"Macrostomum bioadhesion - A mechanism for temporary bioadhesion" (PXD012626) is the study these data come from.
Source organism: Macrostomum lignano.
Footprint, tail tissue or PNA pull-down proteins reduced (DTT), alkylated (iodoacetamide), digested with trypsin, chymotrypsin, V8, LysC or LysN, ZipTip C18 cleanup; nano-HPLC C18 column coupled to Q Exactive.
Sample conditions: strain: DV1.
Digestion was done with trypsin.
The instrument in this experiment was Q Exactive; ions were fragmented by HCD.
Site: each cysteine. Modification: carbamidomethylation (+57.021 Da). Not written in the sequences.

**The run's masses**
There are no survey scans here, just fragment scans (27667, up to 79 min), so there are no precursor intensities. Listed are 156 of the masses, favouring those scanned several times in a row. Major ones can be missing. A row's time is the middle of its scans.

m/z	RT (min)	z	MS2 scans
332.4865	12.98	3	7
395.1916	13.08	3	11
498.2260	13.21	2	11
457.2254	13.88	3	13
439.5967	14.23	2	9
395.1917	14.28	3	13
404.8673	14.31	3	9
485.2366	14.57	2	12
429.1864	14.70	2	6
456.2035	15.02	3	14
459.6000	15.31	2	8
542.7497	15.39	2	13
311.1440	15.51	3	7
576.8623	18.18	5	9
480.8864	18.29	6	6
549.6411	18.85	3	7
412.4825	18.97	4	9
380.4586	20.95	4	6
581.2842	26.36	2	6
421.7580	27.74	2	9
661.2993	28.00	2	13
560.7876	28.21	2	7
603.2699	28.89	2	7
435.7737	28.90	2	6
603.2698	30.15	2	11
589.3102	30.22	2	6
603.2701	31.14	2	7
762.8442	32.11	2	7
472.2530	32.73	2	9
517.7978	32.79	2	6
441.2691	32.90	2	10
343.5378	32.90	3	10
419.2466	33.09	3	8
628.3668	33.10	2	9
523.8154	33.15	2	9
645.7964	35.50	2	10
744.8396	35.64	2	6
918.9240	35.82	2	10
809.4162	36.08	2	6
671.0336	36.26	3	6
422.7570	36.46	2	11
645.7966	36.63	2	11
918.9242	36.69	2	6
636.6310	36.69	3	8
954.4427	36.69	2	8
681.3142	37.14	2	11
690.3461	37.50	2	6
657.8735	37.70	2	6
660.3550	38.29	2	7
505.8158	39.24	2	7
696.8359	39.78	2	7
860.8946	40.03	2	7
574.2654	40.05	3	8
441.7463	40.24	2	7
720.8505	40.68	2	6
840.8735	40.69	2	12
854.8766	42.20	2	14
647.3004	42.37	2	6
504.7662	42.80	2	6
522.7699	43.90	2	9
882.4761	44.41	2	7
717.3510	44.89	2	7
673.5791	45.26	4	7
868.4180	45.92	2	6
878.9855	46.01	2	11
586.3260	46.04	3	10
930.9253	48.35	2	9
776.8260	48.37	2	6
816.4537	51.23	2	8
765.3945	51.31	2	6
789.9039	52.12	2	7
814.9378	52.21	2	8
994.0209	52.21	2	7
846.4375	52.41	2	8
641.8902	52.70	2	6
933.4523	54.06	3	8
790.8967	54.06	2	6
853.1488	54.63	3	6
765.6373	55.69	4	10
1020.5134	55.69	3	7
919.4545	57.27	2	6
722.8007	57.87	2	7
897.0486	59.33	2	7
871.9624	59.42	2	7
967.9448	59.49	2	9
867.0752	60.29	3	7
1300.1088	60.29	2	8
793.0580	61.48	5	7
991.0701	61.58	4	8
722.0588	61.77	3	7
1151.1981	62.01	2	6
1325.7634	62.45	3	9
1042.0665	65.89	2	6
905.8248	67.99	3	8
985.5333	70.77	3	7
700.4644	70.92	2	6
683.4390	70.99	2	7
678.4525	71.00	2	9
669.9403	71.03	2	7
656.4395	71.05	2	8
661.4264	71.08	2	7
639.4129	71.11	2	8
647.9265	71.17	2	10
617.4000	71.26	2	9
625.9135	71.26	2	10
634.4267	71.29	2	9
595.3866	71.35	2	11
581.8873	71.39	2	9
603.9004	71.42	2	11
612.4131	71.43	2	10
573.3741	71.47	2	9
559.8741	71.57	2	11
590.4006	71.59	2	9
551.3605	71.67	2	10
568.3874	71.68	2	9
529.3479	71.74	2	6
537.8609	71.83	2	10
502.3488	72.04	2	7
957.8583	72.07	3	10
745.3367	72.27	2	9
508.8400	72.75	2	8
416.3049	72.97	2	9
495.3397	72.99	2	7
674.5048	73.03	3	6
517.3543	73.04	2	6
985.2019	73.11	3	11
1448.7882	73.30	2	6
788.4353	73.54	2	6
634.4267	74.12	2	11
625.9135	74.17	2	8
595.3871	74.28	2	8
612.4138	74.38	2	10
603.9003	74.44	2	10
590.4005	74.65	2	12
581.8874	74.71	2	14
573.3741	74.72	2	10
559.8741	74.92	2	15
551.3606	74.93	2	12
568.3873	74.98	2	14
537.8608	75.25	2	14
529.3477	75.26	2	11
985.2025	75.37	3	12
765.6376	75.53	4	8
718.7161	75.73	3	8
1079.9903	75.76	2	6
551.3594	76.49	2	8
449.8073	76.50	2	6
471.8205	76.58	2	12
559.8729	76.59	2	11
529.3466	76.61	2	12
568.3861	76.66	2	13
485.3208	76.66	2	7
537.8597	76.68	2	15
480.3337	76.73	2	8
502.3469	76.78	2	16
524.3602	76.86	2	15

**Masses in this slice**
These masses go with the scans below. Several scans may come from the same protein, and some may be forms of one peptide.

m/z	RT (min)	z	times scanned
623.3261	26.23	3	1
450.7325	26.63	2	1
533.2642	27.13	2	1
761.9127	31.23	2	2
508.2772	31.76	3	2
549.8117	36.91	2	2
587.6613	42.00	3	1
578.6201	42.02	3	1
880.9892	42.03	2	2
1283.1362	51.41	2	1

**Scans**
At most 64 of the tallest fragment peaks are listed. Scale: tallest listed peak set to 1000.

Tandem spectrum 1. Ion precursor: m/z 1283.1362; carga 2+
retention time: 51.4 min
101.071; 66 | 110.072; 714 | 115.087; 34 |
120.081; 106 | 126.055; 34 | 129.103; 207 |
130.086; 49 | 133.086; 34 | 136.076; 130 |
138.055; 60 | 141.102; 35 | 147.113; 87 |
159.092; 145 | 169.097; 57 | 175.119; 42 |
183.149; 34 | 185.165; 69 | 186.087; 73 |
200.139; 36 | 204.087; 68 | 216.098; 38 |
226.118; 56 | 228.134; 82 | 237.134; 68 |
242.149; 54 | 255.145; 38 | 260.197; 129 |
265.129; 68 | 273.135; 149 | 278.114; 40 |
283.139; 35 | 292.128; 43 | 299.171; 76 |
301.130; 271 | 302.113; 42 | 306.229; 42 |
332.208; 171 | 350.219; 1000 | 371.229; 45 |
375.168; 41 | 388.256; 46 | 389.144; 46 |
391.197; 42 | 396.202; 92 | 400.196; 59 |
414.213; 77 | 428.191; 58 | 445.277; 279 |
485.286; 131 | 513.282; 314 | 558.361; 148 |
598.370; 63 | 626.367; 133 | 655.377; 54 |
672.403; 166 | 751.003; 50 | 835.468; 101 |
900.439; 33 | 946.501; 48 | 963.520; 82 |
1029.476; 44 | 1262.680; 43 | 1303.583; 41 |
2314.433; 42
Potential peptides:
1) LVHYLCNESADWIQYNLGQLK isolated at M+1 (confident)
Peak assignments: Q immonium at 101.071, H immonium at 110.072, y1-H2O at 129.103, y1-NH3 at 130.086, Y immonium at 136.076, y1 at 147.113, W immonium at 159.092, a2 at 185.165, int(GQ) at 186.087, int(NL-CO) at 200.139, int(NL) at 228.134, int(VH) at 237.134, int(IQ) at 242.149, y2 at 260.197, int(HY-CO) at 273.135, int(YN) at 278.114, int(QY) at 292.128, int(LGQ) at 299.171, int(HY) at 301.130, int(DW) at 302.113, b3-H2O at 332.208, b3 at 350.219, y3-NH3 at 371.229, y3 at 388.256, int(YNL) at 391.197, int(VHY) at 400.196, int(HYL) at 414.213, y4 at 445.277, a4 at 485.286, b4 at 513.282, y5 at 558.361, a5 at 598.370, b5 at 626.367, y6-NH3 at 655.377, y6 at 672.403, y7 at 835.468, b7 at 900.439, y8-NH3 at 946.501, y8 at 963.520, b8 at 1029.476, y10 at 1262.680

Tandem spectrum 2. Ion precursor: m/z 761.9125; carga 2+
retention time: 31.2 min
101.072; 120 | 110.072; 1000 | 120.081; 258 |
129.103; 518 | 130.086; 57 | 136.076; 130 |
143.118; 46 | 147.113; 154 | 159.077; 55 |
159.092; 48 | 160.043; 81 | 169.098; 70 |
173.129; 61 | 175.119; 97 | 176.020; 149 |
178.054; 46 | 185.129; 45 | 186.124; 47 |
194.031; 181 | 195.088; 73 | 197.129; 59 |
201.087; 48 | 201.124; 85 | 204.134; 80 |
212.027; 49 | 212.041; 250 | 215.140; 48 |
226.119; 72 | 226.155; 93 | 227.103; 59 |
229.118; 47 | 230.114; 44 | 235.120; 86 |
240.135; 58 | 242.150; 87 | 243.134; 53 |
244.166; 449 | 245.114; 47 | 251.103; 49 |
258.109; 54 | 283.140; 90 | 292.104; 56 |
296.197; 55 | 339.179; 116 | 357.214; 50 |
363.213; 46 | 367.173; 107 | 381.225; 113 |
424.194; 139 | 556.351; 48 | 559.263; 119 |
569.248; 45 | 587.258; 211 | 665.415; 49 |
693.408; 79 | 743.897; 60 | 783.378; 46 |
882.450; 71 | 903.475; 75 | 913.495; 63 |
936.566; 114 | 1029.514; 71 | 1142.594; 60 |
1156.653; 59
Potential peptides:
1) TGAHGYPVVFLHPK (confident)
Peak assignments: H immonium at 110.072, F immonium at 120.081, y1-H2O at 129.103, y1-NH3 at 130.086, Y immonium at 136.076, y1 at 147.113, b2 at 159.077, int(HG) at 195.088, int(PV) at 197.129, y2-H2O at 226.155, b3 at 230.114, int(HP) at 235.120, y2 at 244.166, int(PVV) at 296.197, a4 at 339.179, y3-H2O at 363.213, b4 at 367.173, y3 at 381.225, b5 at 424.194, int(PVVFL) at 556.351, a6 at 559.263, b6-H2O at 569.248, b6 at 587.258, int(PVVFLH) at 693.408, b8 at 783.378, b9 at 882.450, y8 at 936.566, b10 at 1029.514, b11 at 1142.594, y10 at 1156.653

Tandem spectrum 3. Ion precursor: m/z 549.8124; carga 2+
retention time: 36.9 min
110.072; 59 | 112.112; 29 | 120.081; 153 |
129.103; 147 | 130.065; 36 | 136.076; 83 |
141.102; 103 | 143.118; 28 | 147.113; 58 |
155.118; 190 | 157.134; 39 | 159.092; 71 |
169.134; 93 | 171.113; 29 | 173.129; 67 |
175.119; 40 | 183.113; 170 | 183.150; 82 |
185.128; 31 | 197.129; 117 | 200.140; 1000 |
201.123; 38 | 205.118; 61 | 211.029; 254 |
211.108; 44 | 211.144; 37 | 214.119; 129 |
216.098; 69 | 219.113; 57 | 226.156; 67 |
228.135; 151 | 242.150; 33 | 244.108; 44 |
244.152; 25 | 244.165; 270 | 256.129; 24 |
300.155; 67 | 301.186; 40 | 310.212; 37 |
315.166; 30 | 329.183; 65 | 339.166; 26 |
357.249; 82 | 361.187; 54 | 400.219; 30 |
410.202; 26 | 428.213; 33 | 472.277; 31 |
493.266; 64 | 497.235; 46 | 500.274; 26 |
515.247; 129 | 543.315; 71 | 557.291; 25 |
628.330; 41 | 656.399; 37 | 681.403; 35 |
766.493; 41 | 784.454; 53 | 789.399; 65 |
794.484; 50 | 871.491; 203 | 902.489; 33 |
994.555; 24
Potential peptides:
1) NISGAIADLPK (confident)
Peak assignments: y1-H2O at 129.103, y1 at 147.113, a2 at 200.140, b2-NH3 at 211.108, int(SGA) at 216.098, y2-H2O at 226.156, b2 at 228.135, int(GAI) at 242.150, y2 at 244.165, int(IAD) at 300.155, b3 at 315.166, int(ISGA) at 329.183, y3 at 357.249, y4 at 472.277, y5 at 543.315, y6 at 656.399, y8 at 784.454, y9 at 871.491

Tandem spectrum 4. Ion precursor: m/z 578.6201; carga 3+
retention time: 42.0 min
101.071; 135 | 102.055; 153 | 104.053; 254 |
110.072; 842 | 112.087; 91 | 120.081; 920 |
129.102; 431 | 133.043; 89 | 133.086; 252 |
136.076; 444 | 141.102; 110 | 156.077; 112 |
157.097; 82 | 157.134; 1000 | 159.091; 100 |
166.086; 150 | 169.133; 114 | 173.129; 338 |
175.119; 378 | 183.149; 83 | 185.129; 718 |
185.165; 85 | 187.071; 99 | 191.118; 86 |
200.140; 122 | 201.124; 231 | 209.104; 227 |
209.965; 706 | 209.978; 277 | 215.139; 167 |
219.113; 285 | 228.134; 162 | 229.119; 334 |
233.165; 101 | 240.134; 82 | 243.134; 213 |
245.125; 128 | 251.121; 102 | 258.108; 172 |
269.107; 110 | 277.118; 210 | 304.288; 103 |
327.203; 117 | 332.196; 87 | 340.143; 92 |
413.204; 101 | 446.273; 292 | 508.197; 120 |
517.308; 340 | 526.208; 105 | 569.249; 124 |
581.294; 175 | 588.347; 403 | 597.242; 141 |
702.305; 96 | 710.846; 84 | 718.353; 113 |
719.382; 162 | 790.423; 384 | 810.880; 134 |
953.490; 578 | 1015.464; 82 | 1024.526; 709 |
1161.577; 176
Potential peptides:
1) LAEGAMHAYAMAAALSR (confident)
Peak assignments: E immonium at 102.055, M immonium at 104.053, H immonium at 110.072, R-NH3 immonium at 112.087, Y immonium at 136.076, a2 at 157.134, int(LS-CO) at 173.129, y1 at 175.119, b2 at 185.129, int(EG) at 187.071, int(LS) at 201.124, int(HA) at 209.104, y2-NH3 at 245.125, int(AEG) at 258.108, int(MH) at 269.107, int(AAAL) at 327.203, int(AMH) at 340.143, y4 at 446.273, y5 at 517.308, y11++ at 581.294, y6 at 588.347, y14++ at 710.846, y7 at 719.382, y8 at 790.423, y16++ at 810.880, y9 at 953.490, b10 at 1015.464, y10 at 1024.526, y11 at 1161.577

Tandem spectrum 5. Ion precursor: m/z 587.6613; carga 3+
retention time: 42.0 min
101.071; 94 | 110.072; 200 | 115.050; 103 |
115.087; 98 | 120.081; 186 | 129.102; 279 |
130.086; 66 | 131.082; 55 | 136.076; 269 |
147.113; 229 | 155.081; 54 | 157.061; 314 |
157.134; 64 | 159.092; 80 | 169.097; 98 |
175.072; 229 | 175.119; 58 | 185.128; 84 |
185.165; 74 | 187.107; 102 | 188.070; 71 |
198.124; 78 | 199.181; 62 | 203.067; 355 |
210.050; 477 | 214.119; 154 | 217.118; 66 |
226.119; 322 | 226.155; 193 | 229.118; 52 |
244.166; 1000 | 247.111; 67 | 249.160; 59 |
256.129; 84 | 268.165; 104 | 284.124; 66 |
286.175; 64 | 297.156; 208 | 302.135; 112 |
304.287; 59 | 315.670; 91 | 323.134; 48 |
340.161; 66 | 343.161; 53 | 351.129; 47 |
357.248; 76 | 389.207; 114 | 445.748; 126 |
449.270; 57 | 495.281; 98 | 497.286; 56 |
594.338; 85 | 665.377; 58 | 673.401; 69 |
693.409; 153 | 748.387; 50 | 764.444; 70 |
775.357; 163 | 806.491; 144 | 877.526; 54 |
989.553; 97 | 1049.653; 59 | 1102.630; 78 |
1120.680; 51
Potential peptides:
1) SDVNPQAPVHFLVIPK (confident)
Peak assignments: Q immonium at 101.071, H immonium at 110.072, F immonium at 120.081, y1-H2O at 129.102, y1-NH3 at 130.086, y1 at 147.113, a2 at 175.072, b2 at 203.067, y2-H2O at 226.155, y2 at 244.166, int(APV) at 268.165, b3-H2O at 284.124, int(PQA) at 297.156, b3 at 302.135, int(NPQ) at 340.161, y3 at 357.248, int(VHFL) at 497.286, int(PVHFL) at 594.338, y12++ at 673.401, int(PVHFLV) at 693.409, y9 at 1049.653, y10 at 1120.680

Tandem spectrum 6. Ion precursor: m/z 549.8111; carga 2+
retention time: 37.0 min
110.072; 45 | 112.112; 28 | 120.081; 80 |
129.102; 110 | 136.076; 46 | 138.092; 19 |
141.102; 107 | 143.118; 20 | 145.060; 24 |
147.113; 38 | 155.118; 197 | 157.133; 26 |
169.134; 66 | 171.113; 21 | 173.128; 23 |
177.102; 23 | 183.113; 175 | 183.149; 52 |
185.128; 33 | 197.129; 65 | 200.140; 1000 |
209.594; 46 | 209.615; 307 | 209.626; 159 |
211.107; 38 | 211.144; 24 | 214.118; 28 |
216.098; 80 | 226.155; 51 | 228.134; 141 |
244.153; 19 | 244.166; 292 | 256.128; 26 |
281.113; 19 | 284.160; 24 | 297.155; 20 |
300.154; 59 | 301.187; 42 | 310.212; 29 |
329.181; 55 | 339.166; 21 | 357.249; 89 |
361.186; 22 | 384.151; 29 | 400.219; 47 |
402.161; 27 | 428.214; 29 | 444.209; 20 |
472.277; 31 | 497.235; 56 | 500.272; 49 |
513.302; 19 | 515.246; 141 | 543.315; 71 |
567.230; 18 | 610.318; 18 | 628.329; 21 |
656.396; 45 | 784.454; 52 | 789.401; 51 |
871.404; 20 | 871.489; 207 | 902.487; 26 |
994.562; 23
Same precursor as scan 3 and at about the same time. Recurring here: scan 3's y1, y2, y3, y4, y5, y6, y8 and y9.
Potential peptides:
1) NISGAIADLPK (confident)
Peak assignments: y1-H2O at 129.102, int(SG) at 145.060, y1 at 147.113, int(AI-CO) at 157.133, int(LP-CO) at 183.149, int(AI) at 185.128, a2 at 200.140, b2-NH3 at 211.107, int(LP) at 211.144, int(SGA) at 216.098, y2-H2O at 226.155, b2 at 228.134, y2 at 244.166, b3-H2O at 297.155, int(IAD) at 300.154, int(ISGA) at 329.181, y3 at 357.249, y4 at 472.277, y5 at 543.315, b7-NH3 at 610.318, y6 at 656.396, y8 at 784.454, y9 at 871.489

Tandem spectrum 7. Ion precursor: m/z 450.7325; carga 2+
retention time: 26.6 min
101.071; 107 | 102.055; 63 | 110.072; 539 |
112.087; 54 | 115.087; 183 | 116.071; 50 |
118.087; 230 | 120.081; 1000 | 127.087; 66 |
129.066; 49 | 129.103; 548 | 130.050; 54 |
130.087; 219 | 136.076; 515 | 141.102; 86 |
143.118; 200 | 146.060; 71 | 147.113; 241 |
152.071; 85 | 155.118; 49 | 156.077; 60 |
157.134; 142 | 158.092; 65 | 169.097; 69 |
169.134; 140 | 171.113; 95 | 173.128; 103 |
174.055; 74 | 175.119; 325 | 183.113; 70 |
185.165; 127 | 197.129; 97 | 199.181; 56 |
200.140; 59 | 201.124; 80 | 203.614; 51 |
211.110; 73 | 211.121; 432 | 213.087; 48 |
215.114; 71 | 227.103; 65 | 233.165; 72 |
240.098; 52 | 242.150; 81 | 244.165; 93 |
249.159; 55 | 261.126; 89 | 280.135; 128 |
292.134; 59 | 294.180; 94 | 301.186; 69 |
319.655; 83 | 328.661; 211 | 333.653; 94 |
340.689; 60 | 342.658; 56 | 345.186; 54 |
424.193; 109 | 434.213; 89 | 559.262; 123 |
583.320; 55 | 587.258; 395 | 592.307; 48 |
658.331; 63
Potential peptides:
1) TGAHGYPVV (leaning)
Peak assignments: H immonium at 110.072, y1 at 118.087, Y immonium at 136.076, b7-H2O++ at 333.653, b7++ at 342.658, b5 at 424.193, a6 at 559.262, b6 at 587.258

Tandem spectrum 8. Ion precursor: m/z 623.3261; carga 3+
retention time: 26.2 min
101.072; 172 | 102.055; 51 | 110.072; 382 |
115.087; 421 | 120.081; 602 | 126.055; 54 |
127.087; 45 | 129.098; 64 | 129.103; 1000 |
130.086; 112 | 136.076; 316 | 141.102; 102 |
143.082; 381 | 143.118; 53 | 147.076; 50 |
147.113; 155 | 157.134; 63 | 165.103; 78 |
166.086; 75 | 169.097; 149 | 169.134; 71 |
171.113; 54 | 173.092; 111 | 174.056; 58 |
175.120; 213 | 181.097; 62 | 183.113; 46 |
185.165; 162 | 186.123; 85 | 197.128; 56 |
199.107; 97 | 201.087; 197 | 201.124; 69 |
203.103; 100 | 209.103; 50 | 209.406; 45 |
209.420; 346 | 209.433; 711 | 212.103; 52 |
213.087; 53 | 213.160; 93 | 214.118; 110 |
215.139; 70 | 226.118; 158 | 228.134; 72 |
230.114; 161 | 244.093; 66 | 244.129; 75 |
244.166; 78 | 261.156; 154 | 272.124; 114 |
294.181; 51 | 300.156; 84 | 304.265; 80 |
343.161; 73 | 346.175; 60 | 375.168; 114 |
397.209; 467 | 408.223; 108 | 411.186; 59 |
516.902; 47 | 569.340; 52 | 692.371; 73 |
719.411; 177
Potential peptides:
1) AAAEAAHGDLNKPTIFNK (fairly confident)
Peak assignments: E immonium at 102.055, H immonium at 110.072, a2 at 115.087, F immonium at 120.081, y1-H2O at 129.103, y1-NH3 at 130.086, b2 at 143.082, y1 at 147.113, a3 at 186.123, b3 at 214.118, y2-NH3 at 244.129, y2 at 261.156, int(AAE) at 272.124, b4 at 343.161, y3 at 408.223, y12++ at 692.371, y6 at 719.411

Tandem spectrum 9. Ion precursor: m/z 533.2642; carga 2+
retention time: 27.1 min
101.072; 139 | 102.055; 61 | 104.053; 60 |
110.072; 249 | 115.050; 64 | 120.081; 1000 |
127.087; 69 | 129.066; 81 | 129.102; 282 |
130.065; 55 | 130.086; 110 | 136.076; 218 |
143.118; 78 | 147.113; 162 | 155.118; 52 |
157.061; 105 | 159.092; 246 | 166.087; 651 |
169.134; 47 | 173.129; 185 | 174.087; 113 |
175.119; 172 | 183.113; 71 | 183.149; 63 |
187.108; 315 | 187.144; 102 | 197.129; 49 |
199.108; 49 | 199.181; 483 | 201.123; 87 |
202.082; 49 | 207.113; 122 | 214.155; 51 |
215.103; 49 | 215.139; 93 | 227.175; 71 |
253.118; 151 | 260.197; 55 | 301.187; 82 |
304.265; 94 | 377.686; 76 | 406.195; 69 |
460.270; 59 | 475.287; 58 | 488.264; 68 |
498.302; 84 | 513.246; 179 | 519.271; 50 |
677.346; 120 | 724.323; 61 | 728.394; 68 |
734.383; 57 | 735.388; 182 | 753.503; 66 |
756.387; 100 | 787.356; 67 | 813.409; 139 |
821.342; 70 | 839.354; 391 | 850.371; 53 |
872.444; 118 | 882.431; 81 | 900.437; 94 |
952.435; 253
Potential peptides:
1) IIDREEGSF (confident)
Peak assignments: E immonium at 102.055, F immonium at 120.081, y1 at 166.087, a2 at 199.181, b2 at 227.175, y2 at 253.118, b4 at 498.302, y6 at 724.323, a6 at 728.394, b6 at 756.387, b7 at 813.409, y7-H2O at 821.342, y7 at 839.354, a8 at 872.444, b8-H2O at 882.431, b8 at 900.437, y8 at 952.435

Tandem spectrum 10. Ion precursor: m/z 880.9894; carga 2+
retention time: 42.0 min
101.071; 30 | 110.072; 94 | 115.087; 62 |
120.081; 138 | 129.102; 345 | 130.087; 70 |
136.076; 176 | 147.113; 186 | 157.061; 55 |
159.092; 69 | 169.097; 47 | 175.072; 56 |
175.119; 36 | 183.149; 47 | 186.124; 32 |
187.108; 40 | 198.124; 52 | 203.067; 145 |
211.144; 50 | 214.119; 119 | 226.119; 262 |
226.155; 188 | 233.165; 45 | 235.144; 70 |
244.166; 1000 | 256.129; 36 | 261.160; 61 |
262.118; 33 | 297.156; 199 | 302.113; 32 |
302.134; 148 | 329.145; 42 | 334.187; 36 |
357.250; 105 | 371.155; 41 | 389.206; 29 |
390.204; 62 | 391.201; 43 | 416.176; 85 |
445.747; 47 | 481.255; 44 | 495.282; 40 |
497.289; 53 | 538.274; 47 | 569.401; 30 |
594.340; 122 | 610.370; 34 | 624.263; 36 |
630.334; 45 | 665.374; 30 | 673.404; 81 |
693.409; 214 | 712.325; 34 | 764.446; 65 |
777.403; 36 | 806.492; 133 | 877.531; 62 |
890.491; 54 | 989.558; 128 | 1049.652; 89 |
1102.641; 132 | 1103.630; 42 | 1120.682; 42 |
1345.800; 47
Same neutral mass as scan 5, in a different charge state and at about the same time. Shared peaks include scan 5's b2, b3, y1, y2, y3, y9, y10 and y12++.
Potential peptides:
1) SDVNPQAPVHFLVIPK (confident)
Peak assignments: Q immonium at 101.071, H immonium at 110.072, F immonium at 120.081, y1-H2O at 129.102, y1-NH3 at 130.087, y1 at 147.113, a2 at 175.072, b2 at 203.067, y2-H2O at 226.155, y2 at 244.166, int(PQA) at 297.156, b3 at 302.134, int(DVN) at 329.145, int(PVH) at 334.187, y3 at 357.250, b4 at 416.176, int(PVHF) at 481.255, int(VHFL) at 497.289, y5 at 569.401, int(PVHFL) at 594.340, b6-NH3 at 624.263, int(PQAPVH) at 630.334, y12++ at 673.404, int(PVHFLV) at 693.409, b7 at 712.325, y9 at 1049.652, y10 at 1120.682, y12 at 1345.800

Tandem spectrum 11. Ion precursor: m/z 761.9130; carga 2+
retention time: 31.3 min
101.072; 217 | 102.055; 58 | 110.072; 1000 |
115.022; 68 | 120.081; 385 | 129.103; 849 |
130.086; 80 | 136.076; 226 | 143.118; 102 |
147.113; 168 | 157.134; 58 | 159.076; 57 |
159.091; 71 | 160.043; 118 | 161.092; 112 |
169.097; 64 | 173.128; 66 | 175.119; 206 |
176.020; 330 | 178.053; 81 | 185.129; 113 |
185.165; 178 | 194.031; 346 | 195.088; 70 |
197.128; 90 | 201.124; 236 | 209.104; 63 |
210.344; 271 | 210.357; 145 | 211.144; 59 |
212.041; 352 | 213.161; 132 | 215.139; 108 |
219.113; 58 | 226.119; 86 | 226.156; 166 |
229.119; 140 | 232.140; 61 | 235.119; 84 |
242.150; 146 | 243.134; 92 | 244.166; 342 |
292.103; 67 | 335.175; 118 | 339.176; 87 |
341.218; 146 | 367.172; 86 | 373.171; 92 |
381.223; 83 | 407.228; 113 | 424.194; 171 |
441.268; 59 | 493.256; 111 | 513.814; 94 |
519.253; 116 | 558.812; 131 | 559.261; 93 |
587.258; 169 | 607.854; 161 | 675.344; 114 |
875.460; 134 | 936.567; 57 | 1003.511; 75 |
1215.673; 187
Same precursor as scan 2 and at about the same time. Shared peaks include scan 2's b2, b4, b5, b6, y1, y2, y3 and y8.
Potential peptides:
1) TGAHGYPVVFLHPK (confident)
Peak assignments: H immonium at 110.072, F immonium at 120.081, y1-H2O at 129.103, y1-NH3 at 130.086, Y immonium at 136.076, y1 at 147.113, b2 at 159.076, y2-H2O at 226.156, y2 at 244.166, a4 at 339.176, b4 at 367.172, y3 at 381.223, b5 at 424.194, a6 at 559.261, b6 at 587.258, y8 at 936.567

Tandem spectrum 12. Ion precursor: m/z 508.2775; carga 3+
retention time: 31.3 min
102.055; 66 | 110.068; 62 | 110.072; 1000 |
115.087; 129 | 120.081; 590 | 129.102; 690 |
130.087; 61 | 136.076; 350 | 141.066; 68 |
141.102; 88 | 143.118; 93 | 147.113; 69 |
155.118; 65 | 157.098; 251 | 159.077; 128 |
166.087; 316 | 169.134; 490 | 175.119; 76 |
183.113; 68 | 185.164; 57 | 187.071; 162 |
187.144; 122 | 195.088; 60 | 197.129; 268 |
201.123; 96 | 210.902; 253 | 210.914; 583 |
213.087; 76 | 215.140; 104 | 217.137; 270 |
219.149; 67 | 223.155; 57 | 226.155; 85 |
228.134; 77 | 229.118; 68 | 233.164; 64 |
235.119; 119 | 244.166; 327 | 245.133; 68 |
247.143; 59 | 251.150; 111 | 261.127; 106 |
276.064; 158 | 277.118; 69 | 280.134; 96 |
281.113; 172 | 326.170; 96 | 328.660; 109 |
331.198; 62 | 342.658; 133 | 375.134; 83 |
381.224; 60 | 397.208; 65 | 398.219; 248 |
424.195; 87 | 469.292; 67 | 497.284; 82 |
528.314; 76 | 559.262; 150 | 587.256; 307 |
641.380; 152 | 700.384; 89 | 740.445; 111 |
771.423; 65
The same neutral mass as scan 2, at another charge and at about the same time. The peaks in common include scan 2's b2, b5, b6, y1, y2 and y3.
Potential peptides:
1) TGAHGYPVVFLHPK (confident)
Peak assignments: H immonium at 110.072, F immonium at 120.081, y1-H2O at 129.102, y1-NH3 at 130.087, Y immonium at 136.076, b2-H2O at 141.066, y1 at 147.113, b2 at 159.077, y2-H2O at 226.155, y2 at 244.166, b7++ at 342.658, y3 at 381.224, int(FLH) at 398.219, b5 at 424.195, int(VFLH) at 497.284, a6 at 559.262, b6 at 587.256, y5 at 641.380, y6 at 740.445

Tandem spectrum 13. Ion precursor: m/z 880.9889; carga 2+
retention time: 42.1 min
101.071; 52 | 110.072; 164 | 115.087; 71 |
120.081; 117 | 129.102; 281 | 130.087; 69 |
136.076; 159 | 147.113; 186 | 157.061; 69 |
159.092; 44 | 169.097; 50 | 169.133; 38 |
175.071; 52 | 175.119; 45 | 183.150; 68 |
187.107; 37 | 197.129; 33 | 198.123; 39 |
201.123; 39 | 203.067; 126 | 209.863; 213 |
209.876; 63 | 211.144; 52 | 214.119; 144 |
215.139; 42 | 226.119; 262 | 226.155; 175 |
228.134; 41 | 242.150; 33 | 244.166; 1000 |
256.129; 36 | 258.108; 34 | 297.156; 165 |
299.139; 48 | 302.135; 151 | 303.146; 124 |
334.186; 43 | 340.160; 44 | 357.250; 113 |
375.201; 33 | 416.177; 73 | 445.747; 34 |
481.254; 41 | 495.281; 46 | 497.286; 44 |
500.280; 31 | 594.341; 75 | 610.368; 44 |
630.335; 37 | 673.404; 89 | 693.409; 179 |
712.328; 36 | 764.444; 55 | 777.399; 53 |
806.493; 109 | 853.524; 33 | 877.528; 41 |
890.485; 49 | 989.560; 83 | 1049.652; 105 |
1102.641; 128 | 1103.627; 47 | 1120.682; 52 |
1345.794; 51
The same precursor as scan 10 and at about the same time. The peaks in common include that scan's b7, y1, y2, y3, y9, y10, y12 and y12++.
Potential peptides:
1) SDVNPQAPVHFLVIPK (confident)
Peak assignments: Q immonium at 101.071, H immonium at 110.072, F immonium at 120.081, y1-H2O at 129.102, y1-NH3 at 130.087, y1 at 147.113, a2 at 175.071, b2 at 203.067, y2-H2O at 226.155, y2 at 244.166, int(PQA) at 297.156, b3 at 302.135, int(PVH) at 334.186, int(NPQ) at 340.160, y3 at 357.250, b4 at 416.177, int(PVHF) at 481.254, int(VHFL) at 497.286, int(PVHFL) at 594.341, int(PQAPVH) at 630.335, y12++ at 673.404, int(PVHFLV) at 693.409, b7 at 712.328, y7 at 853.524, y9 at 1049.652, y10 at 1120.682, y12 at 1345.794

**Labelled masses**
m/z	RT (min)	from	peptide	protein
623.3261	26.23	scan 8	AAAEAAHGDLNKPTIFNK	HIT domain-containing protein (A0A267GDI6)
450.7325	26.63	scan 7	TGAHGYPVV (uncertain)	Methylmalonyl-CoA epimerase, mitochondrial (A0A267EKD3), if the peptide is right
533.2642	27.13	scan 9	IIDREEGSF	JmjC domain-containing protein (A0A267FL02)
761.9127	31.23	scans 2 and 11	TGAHGYPVVFLHPK	Methylmalonyl-CoA epimerase, mitochondrial (A0A267EKD3)
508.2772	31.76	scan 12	TGAHGYPVVFLHPK	Methylmalonyl-CoA epimerase, mitochondrial (A0A267EKD3)
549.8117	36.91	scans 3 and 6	NISGAIADLPK	Methylmalonyl-CoA epimerase, mitochondrial (A0A267EKD3)
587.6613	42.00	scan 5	SDVNPQAPVHFLVIPK	HIT domain-containing protein (A0A267GDI6)
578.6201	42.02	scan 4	LAEGAMHAYAMAAALSR	Very long-chain specific acyl-CoA dehydrogenase, mitochondrial (A0A1I8FXE1)
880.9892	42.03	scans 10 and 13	SDVNPQAPVHFLVIPK	HIT domain-containing protein (A0A267GDI6)
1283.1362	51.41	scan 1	LVHYLCNESADWIQYNLGQLK isolated at M+1	Very long-chain specific acyl-CoA dehydrogenase, mitochondrial (A0A1I8FXE1)

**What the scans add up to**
- Scans 1 and 4: 2 peptides of Very long-chain specific acyl-CoA dehydrogenase, mitochondrial (A0A1I8FXE1). These scans cover residues 545-561 and 579-599 of its 631 residues.
- Scans 2, 3, 6, 11 and 12: 2 peptides of Methylmalonyl-CoA epimerase, mitochondrial (BOX15_Mlig004497g1, A0A267EKD3). These scans cover residues 132-142 and 154-167 of its 189 residues. Scan 7 may belong here too.
- Scans 5, 8, 10 and 13: 2 peptides of HIT domain-containing protein (BOX15_Mlig010140g2, A0A267GDI6). These scans cover residues 46-63 and 84-99 of its 168 residues.